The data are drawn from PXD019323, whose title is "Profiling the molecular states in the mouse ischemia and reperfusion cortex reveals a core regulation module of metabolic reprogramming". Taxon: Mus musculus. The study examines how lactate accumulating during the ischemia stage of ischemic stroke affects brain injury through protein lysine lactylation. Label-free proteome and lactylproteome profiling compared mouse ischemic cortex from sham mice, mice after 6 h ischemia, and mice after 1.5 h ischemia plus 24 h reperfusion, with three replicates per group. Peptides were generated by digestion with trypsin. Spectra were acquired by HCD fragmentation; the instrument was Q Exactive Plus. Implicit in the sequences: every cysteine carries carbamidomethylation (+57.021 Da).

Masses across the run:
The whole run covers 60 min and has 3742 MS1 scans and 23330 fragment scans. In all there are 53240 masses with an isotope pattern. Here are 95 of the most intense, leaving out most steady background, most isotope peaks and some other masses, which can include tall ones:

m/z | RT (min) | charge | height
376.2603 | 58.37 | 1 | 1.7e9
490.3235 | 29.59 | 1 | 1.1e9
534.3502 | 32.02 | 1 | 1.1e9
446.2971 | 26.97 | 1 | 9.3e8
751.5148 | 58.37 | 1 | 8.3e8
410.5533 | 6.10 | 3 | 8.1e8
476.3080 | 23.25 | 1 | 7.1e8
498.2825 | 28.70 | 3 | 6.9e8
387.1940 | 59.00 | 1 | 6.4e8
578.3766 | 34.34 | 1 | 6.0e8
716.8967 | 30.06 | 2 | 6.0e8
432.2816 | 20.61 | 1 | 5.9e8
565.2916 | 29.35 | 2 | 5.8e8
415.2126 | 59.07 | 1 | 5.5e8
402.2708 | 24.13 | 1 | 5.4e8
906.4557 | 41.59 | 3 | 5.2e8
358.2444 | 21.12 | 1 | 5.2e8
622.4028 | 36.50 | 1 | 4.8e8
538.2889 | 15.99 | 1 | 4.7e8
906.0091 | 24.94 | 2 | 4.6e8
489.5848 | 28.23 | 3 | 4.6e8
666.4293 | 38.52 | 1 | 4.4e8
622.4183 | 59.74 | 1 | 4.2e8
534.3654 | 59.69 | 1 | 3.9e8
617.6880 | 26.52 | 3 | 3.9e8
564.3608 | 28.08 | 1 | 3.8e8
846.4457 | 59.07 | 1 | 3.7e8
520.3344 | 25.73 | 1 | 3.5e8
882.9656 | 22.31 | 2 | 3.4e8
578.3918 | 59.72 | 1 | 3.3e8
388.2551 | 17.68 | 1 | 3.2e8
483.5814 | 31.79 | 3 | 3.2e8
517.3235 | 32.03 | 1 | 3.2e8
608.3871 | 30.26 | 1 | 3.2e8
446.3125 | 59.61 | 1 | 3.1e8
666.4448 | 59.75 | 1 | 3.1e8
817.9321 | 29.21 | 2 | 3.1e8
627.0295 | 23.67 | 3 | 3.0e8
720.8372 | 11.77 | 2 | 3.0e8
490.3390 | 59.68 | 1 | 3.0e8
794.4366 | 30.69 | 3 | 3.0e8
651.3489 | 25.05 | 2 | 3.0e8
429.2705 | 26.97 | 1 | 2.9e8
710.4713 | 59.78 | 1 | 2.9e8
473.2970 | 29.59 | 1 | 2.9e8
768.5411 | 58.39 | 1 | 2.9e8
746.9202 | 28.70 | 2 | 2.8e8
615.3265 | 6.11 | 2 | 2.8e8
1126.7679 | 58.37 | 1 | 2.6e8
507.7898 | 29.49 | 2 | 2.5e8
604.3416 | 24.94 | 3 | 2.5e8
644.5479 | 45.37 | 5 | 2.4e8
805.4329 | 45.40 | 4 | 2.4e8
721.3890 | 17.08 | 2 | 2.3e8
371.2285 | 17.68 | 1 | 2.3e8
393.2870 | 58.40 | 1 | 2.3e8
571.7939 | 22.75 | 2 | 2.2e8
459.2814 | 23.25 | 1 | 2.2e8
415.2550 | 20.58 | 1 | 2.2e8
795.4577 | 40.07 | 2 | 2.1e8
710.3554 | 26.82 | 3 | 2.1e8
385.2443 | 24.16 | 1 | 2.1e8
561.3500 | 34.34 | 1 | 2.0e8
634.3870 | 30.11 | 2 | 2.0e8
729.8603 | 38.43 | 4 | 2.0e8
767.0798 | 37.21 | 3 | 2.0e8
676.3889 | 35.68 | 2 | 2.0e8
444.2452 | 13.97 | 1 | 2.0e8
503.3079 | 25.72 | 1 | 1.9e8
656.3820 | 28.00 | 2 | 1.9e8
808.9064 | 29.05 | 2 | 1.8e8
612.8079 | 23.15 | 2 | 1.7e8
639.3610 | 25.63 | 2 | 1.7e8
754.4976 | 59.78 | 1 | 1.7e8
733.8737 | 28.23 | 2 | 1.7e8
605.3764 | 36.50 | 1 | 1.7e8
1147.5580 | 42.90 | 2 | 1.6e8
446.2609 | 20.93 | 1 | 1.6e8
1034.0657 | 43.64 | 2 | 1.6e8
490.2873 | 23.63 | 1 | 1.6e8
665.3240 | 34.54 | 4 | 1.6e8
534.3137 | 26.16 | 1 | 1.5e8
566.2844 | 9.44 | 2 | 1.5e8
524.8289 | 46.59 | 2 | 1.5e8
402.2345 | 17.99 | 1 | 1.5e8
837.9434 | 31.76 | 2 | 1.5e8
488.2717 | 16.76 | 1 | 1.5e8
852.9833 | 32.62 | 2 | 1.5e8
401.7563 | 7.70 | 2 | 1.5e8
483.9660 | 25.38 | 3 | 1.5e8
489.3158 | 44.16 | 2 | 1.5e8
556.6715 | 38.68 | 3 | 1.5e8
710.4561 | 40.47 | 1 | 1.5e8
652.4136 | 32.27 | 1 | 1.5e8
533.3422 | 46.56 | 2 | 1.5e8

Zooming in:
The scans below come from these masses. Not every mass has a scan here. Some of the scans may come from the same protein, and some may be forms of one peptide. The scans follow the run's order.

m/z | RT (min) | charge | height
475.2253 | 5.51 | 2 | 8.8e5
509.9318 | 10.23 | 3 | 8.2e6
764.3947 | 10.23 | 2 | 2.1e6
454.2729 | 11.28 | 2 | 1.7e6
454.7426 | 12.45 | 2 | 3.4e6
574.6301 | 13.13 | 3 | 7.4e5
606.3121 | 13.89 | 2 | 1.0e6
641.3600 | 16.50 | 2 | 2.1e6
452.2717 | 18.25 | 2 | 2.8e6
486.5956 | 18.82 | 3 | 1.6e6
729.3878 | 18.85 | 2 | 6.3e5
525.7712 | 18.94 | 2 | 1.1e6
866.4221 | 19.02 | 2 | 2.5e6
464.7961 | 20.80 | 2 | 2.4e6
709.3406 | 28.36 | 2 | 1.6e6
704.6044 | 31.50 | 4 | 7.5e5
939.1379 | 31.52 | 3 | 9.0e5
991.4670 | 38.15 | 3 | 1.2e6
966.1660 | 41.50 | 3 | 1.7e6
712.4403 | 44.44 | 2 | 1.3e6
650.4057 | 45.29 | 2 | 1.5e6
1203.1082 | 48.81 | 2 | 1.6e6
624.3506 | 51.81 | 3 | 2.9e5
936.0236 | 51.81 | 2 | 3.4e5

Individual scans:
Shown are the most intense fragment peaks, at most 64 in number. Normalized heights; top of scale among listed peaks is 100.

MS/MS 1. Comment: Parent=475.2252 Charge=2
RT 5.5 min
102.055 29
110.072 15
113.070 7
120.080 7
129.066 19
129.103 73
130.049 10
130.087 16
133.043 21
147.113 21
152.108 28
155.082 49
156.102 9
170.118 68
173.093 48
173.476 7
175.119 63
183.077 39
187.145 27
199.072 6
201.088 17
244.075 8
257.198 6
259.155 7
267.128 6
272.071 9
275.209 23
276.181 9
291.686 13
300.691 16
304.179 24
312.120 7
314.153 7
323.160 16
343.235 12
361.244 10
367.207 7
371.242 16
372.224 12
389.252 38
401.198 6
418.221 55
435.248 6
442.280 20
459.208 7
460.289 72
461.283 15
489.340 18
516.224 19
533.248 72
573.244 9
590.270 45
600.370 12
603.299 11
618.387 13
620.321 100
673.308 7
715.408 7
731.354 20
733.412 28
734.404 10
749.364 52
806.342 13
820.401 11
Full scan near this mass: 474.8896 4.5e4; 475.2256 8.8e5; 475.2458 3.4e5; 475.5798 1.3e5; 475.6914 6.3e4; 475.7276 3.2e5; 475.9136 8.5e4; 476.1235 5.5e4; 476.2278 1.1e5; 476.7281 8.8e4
Peaks accounted for: y4 = 620.321, y3 = 460.289, y1 = 175.119, y5 = 749.364, a2 = 173.093, b2-H2O = 183.077, y2 = 389.252, a1 = 102.055, immonium C(cam) = 133.043, y5-H2O = 731.354, y3-H2O = 442.280, b2 = 201.088, y2-H2O = 371.242, y2-NH3 = 372.224, y4-NH3 = 603.299, y6 = 820.401, b3-H2O = 312.120
What it could be:
* EAECAK(hib)R - fairly high, 90%

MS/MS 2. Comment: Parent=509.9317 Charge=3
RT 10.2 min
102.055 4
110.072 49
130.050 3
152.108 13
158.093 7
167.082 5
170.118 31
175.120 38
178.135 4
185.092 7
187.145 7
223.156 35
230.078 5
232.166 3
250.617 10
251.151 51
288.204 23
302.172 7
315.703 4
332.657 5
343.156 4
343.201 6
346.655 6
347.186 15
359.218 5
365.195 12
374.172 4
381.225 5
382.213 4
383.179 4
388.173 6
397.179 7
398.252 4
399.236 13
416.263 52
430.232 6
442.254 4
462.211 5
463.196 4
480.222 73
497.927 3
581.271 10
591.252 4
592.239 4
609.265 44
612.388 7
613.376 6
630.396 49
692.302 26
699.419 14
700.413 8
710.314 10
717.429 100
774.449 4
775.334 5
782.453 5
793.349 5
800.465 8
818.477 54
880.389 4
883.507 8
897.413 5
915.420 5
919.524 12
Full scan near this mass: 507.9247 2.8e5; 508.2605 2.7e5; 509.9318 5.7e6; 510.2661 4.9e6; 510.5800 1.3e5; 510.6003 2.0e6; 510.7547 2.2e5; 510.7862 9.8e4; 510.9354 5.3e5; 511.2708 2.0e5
Peaks accounted for: y5 = 717.429, b4 = 480.222, y6 = 818.477, y3 = 416.263, b2 = 251.151, immonium H = 110.072, y4 = 630.396, b5 = 609.265, y1 = 175.120, a2 = 223.156, b6-H2O = 692.302, y2 = 288.204, b3-H2O = 347.186, y5-H2O = 699.419, y3-NH3 = 399.236, y7 = 919.524, b3 = 365.195, b6 = 710.314, a5 = 581.271, y6-H2O = 800.465, SK(hib) internal = 302.172, y4-H2O = 612.388, b7-H2O 2+ = 397.179, y1-NH3 = 158.093, SK(hib)Q internal = 430.232, b6-H2O 2+ = 346.655, K(hib)Q internal = 343.201, b7-H2O = 793.349, ND internal = 230.078, y5 2+ = 359.218, b4-H2O = 462.211, y4 2+ = 315.703, b5-H2O = 591.252, y3-H2O = 398.252, b8-H2O = 880.389, b5-NH3 = 592.239, immonium E = 102.055, b4-NH3 = 463.196
What it could be:
* HLNDETTSK(hib)QIR - fairly high, 90%

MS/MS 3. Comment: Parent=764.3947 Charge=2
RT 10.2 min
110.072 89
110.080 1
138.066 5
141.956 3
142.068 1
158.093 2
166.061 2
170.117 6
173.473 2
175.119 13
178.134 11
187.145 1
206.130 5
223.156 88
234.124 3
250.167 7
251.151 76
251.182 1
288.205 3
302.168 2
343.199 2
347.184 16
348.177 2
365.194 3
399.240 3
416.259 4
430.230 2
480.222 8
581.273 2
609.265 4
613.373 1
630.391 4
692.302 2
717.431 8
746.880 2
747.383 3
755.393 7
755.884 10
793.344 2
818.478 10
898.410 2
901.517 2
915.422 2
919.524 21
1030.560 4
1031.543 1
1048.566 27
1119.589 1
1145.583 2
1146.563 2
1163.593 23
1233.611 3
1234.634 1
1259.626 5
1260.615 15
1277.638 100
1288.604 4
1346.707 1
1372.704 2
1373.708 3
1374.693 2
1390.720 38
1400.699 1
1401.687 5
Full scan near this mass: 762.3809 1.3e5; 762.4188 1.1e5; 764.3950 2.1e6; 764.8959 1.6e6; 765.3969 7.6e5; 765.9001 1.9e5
The same neutral mass as scan 2, at another charge and at about the same time. Shared peaks include that scan's b5, y1, y2, y3, y4, y5, y6 and y7.
Peaks accounted for: y10 = 1277.638, immonium H = 110.072, a2 = 223.156, b2 = 251.151, y11 = 1390.720, y8 = 1048.566, y9 = 1163.593, y7 = 919.524, b3-H2O = 347.184, y10-NH3 = 1260.615, y1 = 175.119, y6 = 818.478, p-NH3 2+ = 755.884, b4 = 480.222, y5 = 717.431, p-H2O 2+ = 755.393, y10-H2O = 1259.626, b5 = 609.265, y3 = 416.259, y8-H2O = 1030.560, y4 = 630.391, b3 = 365.194, y2 = 288.205, y3-NH3 = 399.240, y9-NH3 = 1146.563, y11-H2O = 1372.704, y1-NH3 = 158.093, b6-H2O = 692.302, b7-H2O = 793.344, y9-H2O = 1145.583, y7-H2O = 901.517, a5 = 581.273, K(hib)Q internal = 343.199, SK(hib)Q internal = 430.230, y4-NH3 = 613.373, y8-NH3 = 1031.543
What it could be:
* HLNDETTSK(hib)QIR - fairly high, 90%

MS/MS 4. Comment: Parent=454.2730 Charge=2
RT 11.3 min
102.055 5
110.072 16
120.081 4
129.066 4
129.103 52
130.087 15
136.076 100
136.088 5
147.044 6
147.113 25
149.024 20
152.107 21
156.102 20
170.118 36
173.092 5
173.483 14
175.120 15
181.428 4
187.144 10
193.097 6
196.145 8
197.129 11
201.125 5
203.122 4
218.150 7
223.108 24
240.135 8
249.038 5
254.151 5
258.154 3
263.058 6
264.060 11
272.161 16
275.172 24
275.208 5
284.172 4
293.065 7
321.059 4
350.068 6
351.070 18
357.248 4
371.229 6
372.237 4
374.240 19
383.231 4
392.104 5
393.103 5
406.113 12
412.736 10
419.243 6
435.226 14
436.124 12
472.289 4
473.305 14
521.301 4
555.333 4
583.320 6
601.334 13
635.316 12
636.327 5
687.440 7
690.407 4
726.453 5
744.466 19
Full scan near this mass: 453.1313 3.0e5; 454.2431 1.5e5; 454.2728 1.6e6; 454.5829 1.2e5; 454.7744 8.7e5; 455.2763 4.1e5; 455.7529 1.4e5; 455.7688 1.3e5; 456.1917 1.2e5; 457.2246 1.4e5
Peaks accounted for: immonium Y = 136.076, y1-H2O = 129.103, y1 = 147.113, y3 = 275.172, y4 = 374.240, y7 = 744.466, y1-NH3 = 130.087, b3 = 435.226, y5 = 473.305, y6 = 687.440, y2 = 218.150, a2 = 193.097, GK(hib)V internal = 371.229, y2-NH3 = 201.125
What it could be:
* YGK(hib)VVGAK - fairly high, 90%

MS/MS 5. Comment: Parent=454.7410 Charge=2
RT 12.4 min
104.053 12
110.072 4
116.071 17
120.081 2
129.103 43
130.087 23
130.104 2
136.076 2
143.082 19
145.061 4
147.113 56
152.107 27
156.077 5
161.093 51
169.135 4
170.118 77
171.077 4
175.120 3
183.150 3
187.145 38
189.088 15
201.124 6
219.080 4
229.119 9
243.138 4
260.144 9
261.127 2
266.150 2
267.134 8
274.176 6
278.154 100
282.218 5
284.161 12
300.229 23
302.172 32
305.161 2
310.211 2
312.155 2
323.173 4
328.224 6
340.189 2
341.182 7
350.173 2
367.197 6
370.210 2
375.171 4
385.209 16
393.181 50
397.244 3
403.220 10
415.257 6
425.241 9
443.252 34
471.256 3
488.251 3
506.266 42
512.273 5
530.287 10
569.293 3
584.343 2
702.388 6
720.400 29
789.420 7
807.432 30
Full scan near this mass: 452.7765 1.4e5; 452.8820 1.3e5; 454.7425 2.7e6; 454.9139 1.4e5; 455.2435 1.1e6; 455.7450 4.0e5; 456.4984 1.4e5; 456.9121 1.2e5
Peaks accounted for: y2 = 278.154, y1 = 147.113, a2 = 161.093, y3 = 393.181, y1-H2O = 129.103, y4 = 506.266, K(hib)ID internal = 443.252, SK(hib) internal = 302.172, y6 = 807.432, y5 = 720.400, y1-NH3 = 130.087, K(hib)I-CO internal = 300.229, b3-H2O = 385.209, b2 = 189.088, SK(hib)-H2O internal = 284.161, immonium M = 104.053, SK(hib)ID internal = 530.287, b3 = 403.220, y2-H2O = 260.144, ID internal = 229.119, y6-H2O = 789.420, y5-H2O = 702.388, SK(hib)I internal = 415.257, K(hib)I internal = 328.224, ID-CO internal = 201.124, SK(hib)-CO internal = 274.176, b2-H2O = 171.077, y3-H2O = 375.171, y4-H2O = 488.251, SK(hib)I-H2O internal = 397.244, y2-NH3 = 261.127
What it could be:
* TSK(hib)IDMK - fairly high, 90%

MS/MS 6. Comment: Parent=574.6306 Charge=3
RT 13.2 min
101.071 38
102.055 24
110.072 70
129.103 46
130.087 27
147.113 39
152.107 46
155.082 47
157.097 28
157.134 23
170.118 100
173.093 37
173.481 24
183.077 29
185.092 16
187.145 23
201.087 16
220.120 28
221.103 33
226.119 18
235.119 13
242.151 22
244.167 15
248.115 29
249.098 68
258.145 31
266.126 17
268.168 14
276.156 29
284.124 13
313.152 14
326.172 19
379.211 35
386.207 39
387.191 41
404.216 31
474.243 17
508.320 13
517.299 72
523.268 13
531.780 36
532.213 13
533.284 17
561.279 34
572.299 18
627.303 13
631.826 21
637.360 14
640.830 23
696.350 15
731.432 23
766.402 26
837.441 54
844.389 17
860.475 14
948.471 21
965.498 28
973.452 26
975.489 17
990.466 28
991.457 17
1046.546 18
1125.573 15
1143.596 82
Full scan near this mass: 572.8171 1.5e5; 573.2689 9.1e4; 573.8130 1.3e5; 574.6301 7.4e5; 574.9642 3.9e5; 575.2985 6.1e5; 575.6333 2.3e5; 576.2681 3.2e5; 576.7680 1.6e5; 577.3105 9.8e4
Peaks accounted for: y9 = 1143.596, y4 = 517.299, immonium H = 110.072, y1-H2O = 129.103, y3-NH3 = 387.191, y1 = 147.113, y3-H2O = 386.207, immonium Q = 101.071, a2 = 173.093, IQH internal = 379.211, b5-H2O = 561.279, y2-H2O = 258.145, y3 = 404.216, y2 = 276.156, b2-H2O = 183.077, y1-NH3 = 130.087, a1 = 102.055, y10 2+ = 640.830, y5 = 731.432, IQ internal = 242.151, y10-H2O 2+ = 631.826, y9 2+ = 572.299, y8 = 1046.546, QH internal = 266.126, b9 = 991.457, b8-H2O = 844.389, b2 = 201.087, y9-H2O = 1125.573, y11-NH3 2+ = 696.350, y6 = 860.475, PAD internal = 284.124, PADEK(hib) internal = 627.303, HP internal = 235.119
What it could be:
* EAIQHPADEK(hib)LQEK - fairly high, 90%

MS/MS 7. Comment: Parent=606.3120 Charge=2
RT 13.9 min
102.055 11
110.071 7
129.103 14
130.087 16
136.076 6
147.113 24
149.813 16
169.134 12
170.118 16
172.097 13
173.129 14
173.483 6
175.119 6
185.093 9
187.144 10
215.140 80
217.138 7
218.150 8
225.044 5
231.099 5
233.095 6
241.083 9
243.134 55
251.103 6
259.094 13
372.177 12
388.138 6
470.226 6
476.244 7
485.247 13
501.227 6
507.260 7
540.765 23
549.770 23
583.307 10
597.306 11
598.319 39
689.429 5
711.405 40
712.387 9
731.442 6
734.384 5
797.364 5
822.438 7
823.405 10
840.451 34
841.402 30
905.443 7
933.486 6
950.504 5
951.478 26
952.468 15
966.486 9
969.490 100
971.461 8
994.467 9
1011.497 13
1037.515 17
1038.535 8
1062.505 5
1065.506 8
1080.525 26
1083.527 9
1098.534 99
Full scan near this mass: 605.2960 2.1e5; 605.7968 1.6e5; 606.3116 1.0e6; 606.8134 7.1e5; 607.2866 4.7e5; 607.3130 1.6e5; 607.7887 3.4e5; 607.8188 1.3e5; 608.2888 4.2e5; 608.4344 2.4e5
Peaks accounted for: y7 = 969.490, y8 = 1098.534, a2 = 215.140, b2 = 243.134, y5 = 711.405, y6 = 840.451, y8-H2O = 1080.525, y7-H2O = 951.478, y1 = 147.113, y8 2+ = 549.770, y8-H2O 2+ = 540.765, a8 = 1037.515, y1-NH3 = 130.087, y7-NH3 = 952.468, y1-H2O = 129.103, y7 2+ = 485.247, b3 = 372.177, p-H2O 2+ = 597.306, immonium E = 102.055, b8 = 1065.506, y6-H2O = 822.438, y7-H2O 2+ = 476.244, immonium H = 110.071, b4 = 501.227
What it could be:
* IEEEK(lac)HNLK - medium, 70%

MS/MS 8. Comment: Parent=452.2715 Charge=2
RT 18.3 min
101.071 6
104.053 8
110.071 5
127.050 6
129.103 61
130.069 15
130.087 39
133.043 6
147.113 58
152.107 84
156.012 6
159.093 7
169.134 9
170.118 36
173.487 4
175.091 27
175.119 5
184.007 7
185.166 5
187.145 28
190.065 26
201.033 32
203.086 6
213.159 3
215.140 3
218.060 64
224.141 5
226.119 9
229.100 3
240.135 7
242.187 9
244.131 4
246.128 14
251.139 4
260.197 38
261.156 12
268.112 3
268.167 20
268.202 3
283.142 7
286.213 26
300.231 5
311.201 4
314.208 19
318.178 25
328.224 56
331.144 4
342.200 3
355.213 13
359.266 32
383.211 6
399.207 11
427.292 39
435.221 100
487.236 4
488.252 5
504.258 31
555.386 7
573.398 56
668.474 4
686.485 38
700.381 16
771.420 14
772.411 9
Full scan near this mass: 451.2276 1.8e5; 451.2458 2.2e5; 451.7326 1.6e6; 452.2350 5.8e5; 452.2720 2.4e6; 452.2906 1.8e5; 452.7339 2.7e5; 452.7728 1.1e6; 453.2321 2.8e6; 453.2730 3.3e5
Peaks accounted for: b2 = 218.060, y1-H2O = 129.103, y1 = 147.113, y4 = 573.398, IK(hib)V internal = 427.292, y1-NH3 = 130.087, y2 = 260.197, y5 = 686.485, y3 = 359.266, a2 = 190.065, y2-H2O = 242.187, y4-H2O = 555.386, immonium C(cam) = 133.043, CIK(hib) internal = 488.252, b3 = 331.144
What it could be:
* GCIK(hib)VLK - fairly high, 90%

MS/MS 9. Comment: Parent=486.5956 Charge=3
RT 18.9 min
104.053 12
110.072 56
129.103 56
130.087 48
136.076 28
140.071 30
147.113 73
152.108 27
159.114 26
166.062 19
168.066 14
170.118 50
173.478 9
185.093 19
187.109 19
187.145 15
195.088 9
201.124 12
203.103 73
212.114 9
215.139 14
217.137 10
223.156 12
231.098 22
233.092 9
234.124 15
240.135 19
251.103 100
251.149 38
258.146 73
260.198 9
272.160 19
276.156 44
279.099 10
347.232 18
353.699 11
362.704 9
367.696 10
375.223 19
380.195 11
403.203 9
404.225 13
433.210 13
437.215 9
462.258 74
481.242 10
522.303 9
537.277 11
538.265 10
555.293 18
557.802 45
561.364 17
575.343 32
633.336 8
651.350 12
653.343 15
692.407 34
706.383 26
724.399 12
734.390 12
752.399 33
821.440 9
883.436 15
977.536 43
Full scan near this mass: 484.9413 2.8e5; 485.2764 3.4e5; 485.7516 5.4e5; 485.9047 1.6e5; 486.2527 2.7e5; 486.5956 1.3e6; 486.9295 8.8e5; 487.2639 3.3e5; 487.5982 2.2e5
Peaks accounted for: y4 = 462.258, y1 = 147.113, y2-H2O = 258.146, a2 = 203.103, immonium H = 110.072, y1-H2O = 129.103, y1-NH3 = 130.087, y9 2+ = 557.802, y2 = 276.156, y8 = 977.536, LH internal = 251.149, b6 = 752.399, y5 = 575.343, SV-CO internal = 159.114, y6 = 706.383, b2 = 231.098, SV internal = 187.109, y3 = 375.223, GK(hib) internal = 272.160, b7 = 883.436, LH-CO internal = 223.156, immonium M = 104.053, a6 = 724.399, b6-H2O = 734.390, IS internal = 201.124, y6 2+ = 353.699, ELH internal = 380.195, b5 = 538.265, b4 = 481.242, b6-H2O 2+ = 367.696, GK(hib)M internal = 403.203, HG internal = 195.088, LHGK(hib) internal = 522.303, ELHG internal = 437.215
What it could be:
* TELHGK(hib)MISVEK - fairly high, 90%

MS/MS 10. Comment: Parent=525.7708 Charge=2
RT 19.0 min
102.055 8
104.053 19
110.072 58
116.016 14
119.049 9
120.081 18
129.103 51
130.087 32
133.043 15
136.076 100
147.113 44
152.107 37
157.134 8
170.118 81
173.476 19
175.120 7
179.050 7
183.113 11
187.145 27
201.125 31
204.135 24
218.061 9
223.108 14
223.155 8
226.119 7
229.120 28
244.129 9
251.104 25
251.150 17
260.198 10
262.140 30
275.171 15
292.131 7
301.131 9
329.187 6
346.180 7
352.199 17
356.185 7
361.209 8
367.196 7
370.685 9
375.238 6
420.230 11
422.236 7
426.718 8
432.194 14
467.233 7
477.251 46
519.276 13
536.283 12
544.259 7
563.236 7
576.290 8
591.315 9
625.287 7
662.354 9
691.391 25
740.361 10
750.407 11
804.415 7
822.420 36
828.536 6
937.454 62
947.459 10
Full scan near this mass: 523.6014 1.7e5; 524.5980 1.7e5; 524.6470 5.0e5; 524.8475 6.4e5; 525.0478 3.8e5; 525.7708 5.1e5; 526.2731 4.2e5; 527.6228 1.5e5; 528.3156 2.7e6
Peaks accounted for: y7 = 937.454, y1-H2O = 129.103, y4 = 477.251, y1 = 147.113, y6 = 822.420, y1-NH3 = 130.087, a2 = 201.125, b2 = 229.120, y5 = 691.391, immonium M = 104.053, immonium C(cam) = 133.043, K(hib)GC internal = 432.194, y3 = 420.230, y2 = 260.198, MK(hib)GC internal = 563.236
What it could be:
* IDMK(hib)GCIK - fairly high, 90%

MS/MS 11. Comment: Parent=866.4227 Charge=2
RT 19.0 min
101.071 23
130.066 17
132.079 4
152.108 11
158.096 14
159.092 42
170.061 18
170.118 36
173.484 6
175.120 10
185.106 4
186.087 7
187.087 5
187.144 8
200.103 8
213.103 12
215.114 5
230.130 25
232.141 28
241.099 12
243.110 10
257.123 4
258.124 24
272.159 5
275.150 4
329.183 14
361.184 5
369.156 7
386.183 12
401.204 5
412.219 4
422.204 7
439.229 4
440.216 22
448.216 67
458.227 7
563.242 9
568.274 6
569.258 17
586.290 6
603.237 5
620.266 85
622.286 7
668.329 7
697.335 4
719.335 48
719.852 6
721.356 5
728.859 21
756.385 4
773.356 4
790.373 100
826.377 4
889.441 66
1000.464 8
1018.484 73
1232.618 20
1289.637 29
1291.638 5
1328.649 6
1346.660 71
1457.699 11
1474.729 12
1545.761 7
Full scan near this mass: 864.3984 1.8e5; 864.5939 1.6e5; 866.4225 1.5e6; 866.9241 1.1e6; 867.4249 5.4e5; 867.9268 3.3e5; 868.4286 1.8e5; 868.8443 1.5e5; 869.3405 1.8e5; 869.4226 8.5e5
Peaks accounted for: y8 = 790.373, y6 = 620.266, y10 = 1018.484, y13 = 1346.660, y4 = 448.216, y9 = 889.441, y7 = 719.335, immonium W = 159.092, y12 = 1289.637, y2 = 232.141, a2 = 230.130, b2 = 258.124, immonium Q = 101.071, y14-H2O 2+ = 728.859, y11 = 1232.618, GGK(hib) internal = 329.183, b3 = 386.183, y14 = 1474.729, y14-NH3 = 1457.699, y1 = 175.120, QGG internal = 243.110, y5 = 563.242, y10-H2O = 1000.464, AQ internal = 200.103, b3-NH3 = 369.156, y15 = 1545.761, GGK(hib)E internal = 458.227, QG internal = 186.087, y13-H2O = 1328.649, GK(hib)E internal = 401.204, GK(hib) internal = 272.159, y6-NH3 = 603.237, y2-NH3 = 215.114, y3 = 361.184, b7-NH3 = 826.377, b6-NH3 = 697.335, AQG internal = 257.123
What it could be:
* WAQGGK(hib)EVAVGDSEGR - fairly high, 90%

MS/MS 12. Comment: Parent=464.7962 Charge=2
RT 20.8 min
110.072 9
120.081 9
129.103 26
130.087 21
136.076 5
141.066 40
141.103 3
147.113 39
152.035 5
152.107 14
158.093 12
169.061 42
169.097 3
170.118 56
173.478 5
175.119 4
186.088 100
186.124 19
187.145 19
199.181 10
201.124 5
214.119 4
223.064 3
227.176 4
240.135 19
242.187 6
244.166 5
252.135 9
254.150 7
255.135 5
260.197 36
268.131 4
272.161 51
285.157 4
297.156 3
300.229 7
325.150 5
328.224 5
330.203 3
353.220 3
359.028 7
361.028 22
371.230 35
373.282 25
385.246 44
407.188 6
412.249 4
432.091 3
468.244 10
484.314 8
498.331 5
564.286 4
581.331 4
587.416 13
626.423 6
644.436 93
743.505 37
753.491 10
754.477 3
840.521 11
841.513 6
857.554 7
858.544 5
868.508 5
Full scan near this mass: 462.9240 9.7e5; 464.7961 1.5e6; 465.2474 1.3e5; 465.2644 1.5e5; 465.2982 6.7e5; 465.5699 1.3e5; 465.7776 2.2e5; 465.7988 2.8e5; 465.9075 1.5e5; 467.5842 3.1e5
Peaks accounted for: b2 = 186.088, y5 = 644.436, GK(hib) internal = 272.161, GK(hib)L internal = 385.246, b2-NH3 = 169.061, y1 = 147.113, y6 = 743.505, y2 = 260.197, VGK(hib) internal = 371.230, y1-H2O = 129.103, y3 = 373.282, y1-NH3 = 130.087, NV-CO internal = 186.124, y4 = 587.416, a2 = 158.093, y7-NH3 = 840.521, LL-CO internal = 199.181, VGK(hib)L internal = 484.314, K(hib)L-CO internal = 300.229, y7 = 857.554, y2-H2O = 242.187, GK(hib)-CO internal = 244.166, b4-NH3 = 325.150, K(hib)L internal = 328.224, GK(hib)LL internal = 498.331, NV internal = 214.119, LL internal = 227.176, b3-NH3 = 268.131, b3 = 285.157
What it could be:
* ANVGK(hib)LLK - fairly high, 90%

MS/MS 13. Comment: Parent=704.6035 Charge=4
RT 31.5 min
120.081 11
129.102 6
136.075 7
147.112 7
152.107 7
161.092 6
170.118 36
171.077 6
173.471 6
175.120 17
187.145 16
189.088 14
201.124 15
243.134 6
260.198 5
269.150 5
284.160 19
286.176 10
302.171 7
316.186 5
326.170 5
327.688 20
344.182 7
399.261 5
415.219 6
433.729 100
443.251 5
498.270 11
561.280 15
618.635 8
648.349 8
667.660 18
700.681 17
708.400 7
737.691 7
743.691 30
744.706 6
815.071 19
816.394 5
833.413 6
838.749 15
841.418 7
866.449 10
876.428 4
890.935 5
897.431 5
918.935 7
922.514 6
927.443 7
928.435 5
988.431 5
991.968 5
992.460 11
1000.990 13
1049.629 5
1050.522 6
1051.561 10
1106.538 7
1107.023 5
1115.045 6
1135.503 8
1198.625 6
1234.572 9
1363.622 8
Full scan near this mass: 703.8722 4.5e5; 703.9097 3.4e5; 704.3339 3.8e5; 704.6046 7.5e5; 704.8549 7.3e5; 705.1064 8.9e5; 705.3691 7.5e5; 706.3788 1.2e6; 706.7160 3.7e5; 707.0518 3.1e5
Peaks accounted for: y7 2+ = 433.729, y19 3+ = 743.691, y5 2+ = 327.688, b3-H2O = 284.160, y20 3+ = 815.071, y17 3+ = 667.660, y18 3+ = 700.681, y1 = 175.120, y21 3+ = 838.749, y14 3+ = 561.280, SL internal = 201.124, b2 = 189.088, y17 2+ = 1000.990, y17-NH3 2+ = 992.460, y4 = 498.270, immonium F = 120.081, y7 = 866.449, AK(hib) internal = 286.176, y16 3+ = 618.635, K(hib)E internal = 344.182, y16 2+ = 927.443, y16-NH3 2+ = 918.935, b3 = 302.171, y14 2+ = 841.418, y19-NH3 2+ = 1106.538, a2 = 161.092, y19 2+ = 1115.045, y18 2+ = 1050.522, b2-H2O = 171.077, AK(hib)E internal = 415.219, K(hib)E-H2O internal = 326.170, K(hib)E-CO internal = 316.186, y17-H2O 2+ = 991.968, K(hib)EV internal = 443.251, LAK(hib) internal = 399.261, y22 3+ = 876.428
What it could be:
* TSLAK(hib)EVFGDTLNESRDPDRPPER - fairly high, 90%

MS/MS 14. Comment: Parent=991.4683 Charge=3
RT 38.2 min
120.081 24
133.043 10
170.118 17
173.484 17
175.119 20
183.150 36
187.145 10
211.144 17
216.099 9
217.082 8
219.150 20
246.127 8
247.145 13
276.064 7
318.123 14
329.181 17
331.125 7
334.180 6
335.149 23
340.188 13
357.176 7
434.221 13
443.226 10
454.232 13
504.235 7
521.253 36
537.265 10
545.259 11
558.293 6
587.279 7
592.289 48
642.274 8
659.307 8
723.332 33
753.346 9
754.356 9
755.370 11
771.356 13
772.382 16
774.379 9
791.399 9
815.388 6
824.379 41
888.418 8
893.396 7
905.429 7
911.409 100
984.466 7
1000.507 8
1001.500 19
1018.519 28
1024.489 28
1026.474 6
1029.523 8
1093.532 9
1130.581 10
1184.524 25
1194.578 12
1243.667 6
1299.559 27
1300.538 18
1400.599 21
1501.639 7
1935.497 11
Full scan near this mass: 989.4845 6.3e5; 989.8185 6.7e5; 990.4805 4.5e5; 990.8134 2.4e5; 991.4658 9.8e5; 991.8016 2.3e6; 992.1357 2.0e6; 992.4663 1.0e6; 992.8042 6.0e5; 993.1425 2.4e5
Peaks accounted for: y8 = 911.409, y5 = 592.289, y7 = 824.379, LP-CO internal = 183.150, y4 = 521.253, y6 = 723.332, b8 = 1018.519, y9 = 1024.489, y11 = 1299.559, y10 = 1184.524, immonium F = 120.081, y2 = 335.149, y12 = 1400.599, a2 = 219.150, y1 = 175.119, b8-NH3 = 1001.500, NK(hib) internal = 329.181, LP internal = 211.144, y2-NH3 = 318.123, PIE internal = 340.188, PIEN internal = 454.232, y3 = 434.221, b2 = 247.145, SENK(hib) internal = 545.259, immonium C(cam) = 133.043, NK(hib)N internal = 443.226, b6 = 791.399, b6-NH3 = 774.379, NT internal = 216.099, SE internal = 217.082, b7-NH3 = 888.418, b8-H2O = 1000.507, y8-H2O = 893.396, SEN internal = 331.125, b7 = 905.429, y13 = 1501.639, y9-NH3 2+ = 504.235, DC internal = 276.064, IEN internal = 357.176, b3 = 334.180, b9 2+ = 558.293
What it could be:
* FVSENK(hib)NLPIENTTDCLSTMASVCR - fairly high, 90%

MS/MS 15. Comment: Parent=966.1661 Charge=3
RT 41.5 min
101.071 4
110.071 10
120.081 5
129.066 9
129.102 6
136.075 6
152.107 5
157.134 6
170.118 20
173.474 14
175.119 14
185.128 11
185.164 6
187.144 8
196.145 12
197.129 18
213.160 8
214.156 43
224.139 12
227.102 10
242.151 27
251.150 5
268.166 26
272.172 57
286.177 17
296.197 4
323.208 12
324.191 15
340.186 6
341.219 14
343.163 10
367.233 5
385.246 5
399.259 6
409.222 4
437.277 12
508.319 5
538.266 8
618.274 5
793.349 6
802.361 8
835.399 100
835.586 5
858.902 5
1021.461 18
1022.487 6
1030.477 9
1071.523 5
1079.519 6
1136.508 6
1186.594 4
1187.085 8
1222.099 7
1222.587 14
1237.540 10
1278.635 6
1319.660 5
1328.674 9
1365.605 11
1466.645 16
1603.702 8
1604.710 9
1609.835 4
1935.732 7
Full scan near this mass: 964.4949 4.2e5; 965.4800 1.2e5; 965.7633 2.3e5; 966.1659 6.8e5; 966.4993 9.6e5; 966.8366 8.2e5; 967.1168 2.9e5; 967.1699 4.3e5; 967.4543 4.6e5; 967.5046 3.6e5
Peaks accounted for: y7 = 835.399, a2 = 214.156, b2 = 242.151, y9 = 1021.461, AK(hib) internal = 286.177, y13 = 1466.645, b3-NH3 = 324.191, b3 = 341.219, y1 = 175.119, b3-H2O = 323.208, b2-H2O = 224.139, b4-NH3 = 437.277, y12 = 1365.605, LA internal = 185.128, VDQ internal = 343.163, y11 = 1237.540, immonium H = 110.071, y14 M+1 = 1604.710, y14 2+ = 802.361, IV internal = 213.160, y4 = 538.266, y14 = 1603.702, y21 2+ = 1222.099, LAK(hib) internal = 399.259, LA-CO internal = 157.134, immonium Y = 136.075, y10 = 1136.508, y14-H2O 2+ = 793.349, y19 2+ = 1079.519, y22 2+ = 1278.635, IV-CO internal = 185.164, y23-NH3 2+ = 1319.660, AK(hib)V internal = 385.246, y15 2+ = 858.902, b5-NH3 = 508.319, LH internal = 251.150, y3 = 409.222, y20 2+ = 1186.594, a1 = 101.071
What it could be:
* QIVLAK(hib)VDQVLHTQTDADPAEEYAR - fairly high, 90%

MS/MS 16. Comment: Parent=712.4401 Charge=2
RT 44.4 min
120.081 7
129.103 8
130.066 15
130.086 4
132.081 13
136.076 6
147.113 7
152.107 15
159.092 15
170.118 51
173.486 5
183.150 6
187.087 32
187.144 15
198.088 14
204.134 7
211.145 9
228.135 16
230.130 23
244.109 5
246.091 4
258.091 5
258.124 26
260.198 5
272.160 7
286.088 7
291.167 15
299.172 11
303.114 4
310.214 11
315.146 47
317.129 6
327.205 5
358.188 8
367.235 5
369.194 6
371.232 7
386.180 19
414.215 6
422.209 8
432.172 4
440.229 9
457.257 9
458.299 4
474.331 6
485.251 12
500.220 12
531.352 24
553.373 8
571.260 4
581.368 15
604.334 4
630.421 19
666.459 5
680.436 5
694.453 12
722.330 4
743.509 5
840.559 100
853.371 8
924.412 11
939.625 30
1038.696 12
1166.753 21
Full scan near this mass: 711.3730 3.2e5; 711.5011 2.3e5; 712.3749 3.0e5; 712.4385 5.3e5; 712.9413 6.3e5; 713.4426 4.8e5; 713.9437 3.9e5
Peaks accounted for: y7 = 840.559, b3 = 315.146, y8 = 939.625, b2 = 258.124, y4 = 531.352, a2 = 230.130, y11 = 1166.753, b4 = 386.180, y5 = 630.421, GAV internal = 228.135, PLVGK(hib) internal = 581.368, immonium W = 159.092, b5 = 485.251, y9 = 1038.696, PLVGK(hib)L internal = 694.453, VPL internal = 310.214, PL internal = 211.145, a5 = 457.257, a4 = 358.188, y1-H2O = 129.103, y1 = 147.113, GK(hib) internal = 272.160, VGK(hib) internal = 371.232, y3 = 474.331, PL-CO internal = 183.150, WGAV internal = 414.215, WG internal = 244.109, y6 = 743.509, AVVP internal = 367.235, y2 = 260.198, GAVV internal = 327.205, y1-NH3 = 130.086
What it could be:
* AWGAVVPLVGK(hib)LK - fairly high, 90%

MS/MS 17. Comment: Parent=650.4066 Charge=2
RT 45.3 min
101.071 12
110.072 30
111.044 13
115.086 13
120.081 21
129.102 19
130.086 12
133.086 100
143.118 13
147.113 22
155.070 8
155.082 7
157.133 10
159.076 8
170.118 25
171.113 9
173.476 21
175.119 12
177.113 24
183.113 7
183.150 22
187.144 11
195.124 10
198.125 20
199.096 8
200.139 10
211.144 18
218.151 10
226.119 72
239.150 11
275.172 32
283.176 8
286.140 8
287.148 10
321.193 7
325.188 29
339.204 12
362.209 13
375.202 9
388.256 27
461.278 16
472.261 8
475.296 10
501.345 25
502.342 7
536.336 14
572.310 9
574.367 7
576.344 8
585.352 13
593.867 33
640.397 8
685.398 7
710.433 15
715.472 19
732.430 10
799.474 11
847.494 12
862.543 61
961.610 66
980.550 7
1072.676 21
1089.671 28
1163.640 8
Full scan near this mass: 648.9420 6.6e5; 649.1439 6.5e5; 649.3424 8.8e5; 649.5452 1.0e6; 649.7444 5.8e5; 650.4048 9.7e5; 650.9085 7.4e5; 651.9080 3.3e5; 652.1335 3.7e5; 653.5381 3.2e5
Peaks accounted for: y8 = 961.610, y7 = 862.543, y10 2+ = 593.867, y3 = 275.172, PQV internal = 325.188, y9 = 1089.671, y4 = 388.256, y5 = 501.345, a2 = 183.150, y1 = 147.113, immonium F = 120.081, y6 = 715.472, y1-H2O = 129.102, b2 = 211.144, VFK(hib) internal = 461.278, y10-NH3 2+ = 585.352, y1-NH3 = 130.086, immonium Q = 101.071, b3 = 339.204, b6 = 799.474, y2-H2O = 200.139, FK(hib)L internal = 475.296, y2 = 218.151, QVF internal = 375.202, PQVF internal = 472.261, b3-H2O = 321.193
What it could be:
* LPQVFK(hib)LLGAK - fairly high, 90%

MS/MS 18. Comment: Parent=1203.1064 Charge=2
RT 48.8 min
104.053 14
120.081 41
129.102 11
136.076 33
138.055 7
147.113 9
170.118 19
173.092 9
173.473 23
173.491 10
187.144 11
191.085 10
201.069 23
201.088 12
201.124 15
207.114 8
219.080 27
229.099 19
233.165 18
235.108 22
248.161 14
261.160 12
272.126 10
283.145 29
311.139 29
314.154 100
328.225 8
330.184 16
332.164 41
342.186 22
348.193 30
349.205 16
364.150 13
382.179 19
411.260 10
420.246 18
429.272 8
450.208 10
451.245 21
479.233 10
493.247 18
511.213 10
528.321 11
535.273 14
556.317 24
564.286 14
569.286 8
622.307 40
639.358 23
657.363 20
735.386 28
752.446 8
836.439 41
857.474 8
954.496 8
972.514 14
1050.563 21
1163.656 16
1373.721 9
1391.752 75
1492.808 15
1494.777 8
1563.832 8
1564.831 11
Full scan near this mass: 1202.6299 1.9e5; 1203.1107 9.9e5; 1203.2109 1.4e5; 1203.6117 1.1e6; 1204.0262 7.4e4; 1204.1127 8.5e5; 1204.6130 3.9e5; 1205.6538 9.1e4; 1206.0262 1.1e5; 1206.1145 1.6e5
Peaks accounted for: b3-H2O = 314.154, y12 = 1391.752, b3 = 332.164, y8 = 836.439, immonium F = 120.081, y6 = 622.307, immonium Y = 136.076, SLF internal = 348.193, FY-CO internal = 283.145, FY internal = 311.139, y7 = 735.386, b2 = 219.080, PMLK(hib) internal = 556.317, b2-H2O = 201.069, PML internal = 342.186, YA internal = 235.108, y9 = 1050.563, PMLK(hib)T internal = 657.363, PM internal = 229.099, FYA internal = 382.179, y4 = 420.246, LF-CO internal = 233.165, SLF-H2O internal = 330.184, y3 = 349.205, y10 = 1163.656, y13 = 1492.808, SL internal = 201.124, y2 = 248.161, y5 = 535.273, immonium M = 104.053, YAE internal = 364.150, LF internal = 261.160, AE internal = 201.088, y14 M+1 = 1564.831, y1-H2O = 129.102, a2 = 191.085, b4 = 479.233, LK(hib)T-H2O internal = 411.260, AEA internal = 272.126, y1 = 147.113, AT internal = 173.092, YA-CO internal = 207.114, LK(hib)T internal = 429.272, LK(hib) internal = 328.225, y14 = 1563.832
What it could be:
* MSLFYAEATPMLK(hib)TLSDATTK - fairly high, 90%

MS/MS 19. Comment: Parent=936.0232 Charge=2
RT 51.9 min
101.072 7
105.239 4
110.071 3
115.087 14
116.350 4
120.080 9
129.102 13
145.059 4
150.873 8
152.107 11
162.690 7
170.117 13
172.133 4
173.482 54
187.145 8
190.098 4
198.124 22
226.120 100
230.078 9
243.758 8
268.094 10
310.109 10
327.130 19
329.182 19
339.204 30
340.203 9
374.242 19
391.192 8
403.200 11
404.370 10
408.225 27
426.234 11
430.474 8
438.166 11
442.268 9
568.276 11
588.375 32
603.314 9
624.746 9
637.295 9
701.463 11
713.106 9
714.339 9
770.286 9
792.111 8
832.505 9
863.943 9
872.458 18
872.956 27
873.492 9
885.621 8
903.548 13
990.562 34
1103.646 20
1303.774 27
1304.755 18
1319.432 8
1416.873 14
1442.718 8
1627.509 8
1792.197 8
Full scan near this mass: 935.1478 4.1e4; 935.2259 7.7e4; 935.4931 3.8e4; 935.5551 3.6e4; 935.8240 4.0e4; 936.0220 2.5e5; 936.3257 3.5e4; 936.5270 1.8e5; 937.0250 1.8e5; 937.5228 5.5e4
Peaks accounted for: y8 = 990.562, y4 = 588.375, PQL internal = 339.204, y11 = 1303.774, y9 = 1103.646, y3 = 374.242, b3 = 327.130, QLS internal = 329.182, y12 = 1416.873, y1-H2O = 129.102, y7 = 903.548, ISAM internal = 403.200, PQLS internal = 426.234, y5 = 701.463, b4-NH3 = 438.166, b5 = 568.276, b3-NH3 = 310.109, b6-H2O = 637.295, y6 = 832.505, b2 = 230.078, IK(hib)N internal = 442.268, immonium Q = 101.072
What it could be:
* NDPQLSLISAMIK(hib)NLK - fairly high, 90%

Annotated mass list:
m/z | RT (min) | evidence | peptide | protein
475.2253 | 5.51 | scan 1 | EAECAK(hib)R | Thop1
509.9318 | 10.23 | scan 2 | HLNDETTSK(hib)QIR | Cyrib
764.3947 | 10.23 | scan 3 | HLNDETTSK(hib)QIR | Cyrib
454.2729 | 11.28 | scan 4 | YGK(hib)VVGAK | Safb
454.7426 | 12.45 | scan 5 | TSK(hib)IDMK | Cyrib (or a close relative)
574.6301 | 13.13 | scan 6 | EAIQHPADEK(hib)LQEK | Cyrib
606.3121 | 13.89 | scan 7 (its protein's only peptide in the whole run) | IEEEK(lac)HNLK (uncertain) | Cyp2c23, if the peptide is right (rests on one peptide)
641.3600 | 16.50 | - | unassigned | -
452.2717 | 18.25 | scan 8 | GCIK(hib)VLK | Cyrib (or a close relative)
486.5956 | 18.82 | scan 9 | TELHGK(hib)MISVEK | Safb
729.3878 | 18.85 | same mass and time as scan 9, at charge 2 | TELHGK(hib)MISVEK | Safb
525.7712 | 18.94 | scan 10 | IDMK(hib)GCIK | Cyrib (or a close relative)
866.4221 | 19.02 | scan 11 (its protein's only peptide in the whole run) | WAQGGK(hib)EVAVGDSEGR | Dync1i1 (rests on one peptide)
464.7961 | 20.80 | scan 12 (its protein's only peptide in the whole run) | ANVGK(hib)LLK | Eif3k (rests on one peptide)
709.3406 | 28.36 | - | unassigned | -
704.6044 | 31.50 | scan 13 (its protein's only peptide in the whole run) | TSLAK(hib)EVFGDTLNESRDPDRPPER | Kctd12 (rests on one peptide)
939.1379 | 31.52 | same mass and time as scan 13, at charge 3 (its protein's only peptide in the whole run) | TSLAK(hib)EVFGDTLNESRDPDRPPER | Kctd12 (rests on one peptide)
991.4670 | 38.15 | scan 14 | FVSENK(hib)NLPIENTTDCLSTMASVCR | Cyrib
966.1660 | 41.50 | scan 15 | QIVLAK(hib)VDQVLHTQTDADPAEEYAR | Thop1
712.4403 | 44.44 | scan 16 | AWGAVVPLVGK(hib)LK | Cyrib
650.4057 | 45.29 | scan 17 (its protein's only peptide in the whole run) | LPQVFK(hib)LLGAK | Mpdu1 (rests on one peptide)
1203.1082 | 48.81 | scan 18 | MSLFYAEATPMLK(hib)TLSDATTK | Cyrib
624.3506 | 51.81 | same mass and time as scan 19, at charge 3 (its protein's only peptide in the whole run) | NDPQLSLISAMIK(hib)NLK | Stam (rests on one peptide)
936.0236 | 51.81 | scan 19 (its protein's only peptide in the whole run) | NDPQLSLISAMIK(hib)NLK | Stam (rests on one peptide)

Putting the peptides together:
- Scans 1 and 15: 2 peptides of Thimet oligopeptidase (Thop1, Q8C1A5). These scans cover residues 318-324 and 554-578 of its 687 residues.
- Scans 2, 3, 5, 6, 8, 10, 14, 16 and 18: 8 peptides of CYFIP-related Rac1 interactor B (Cyrib, Q921M7). These scans cover residues 65-91, 187-232, 276-289 and 309-320 of its 324 residues. 3 of the peptides could also come from a close relative.
- Scans 4 and 9: 2 peptides of Scaffold attachment factor B1 (Safb, D3YXK2). These scans cover residues 451-458 and 492-503 of its 937 residues.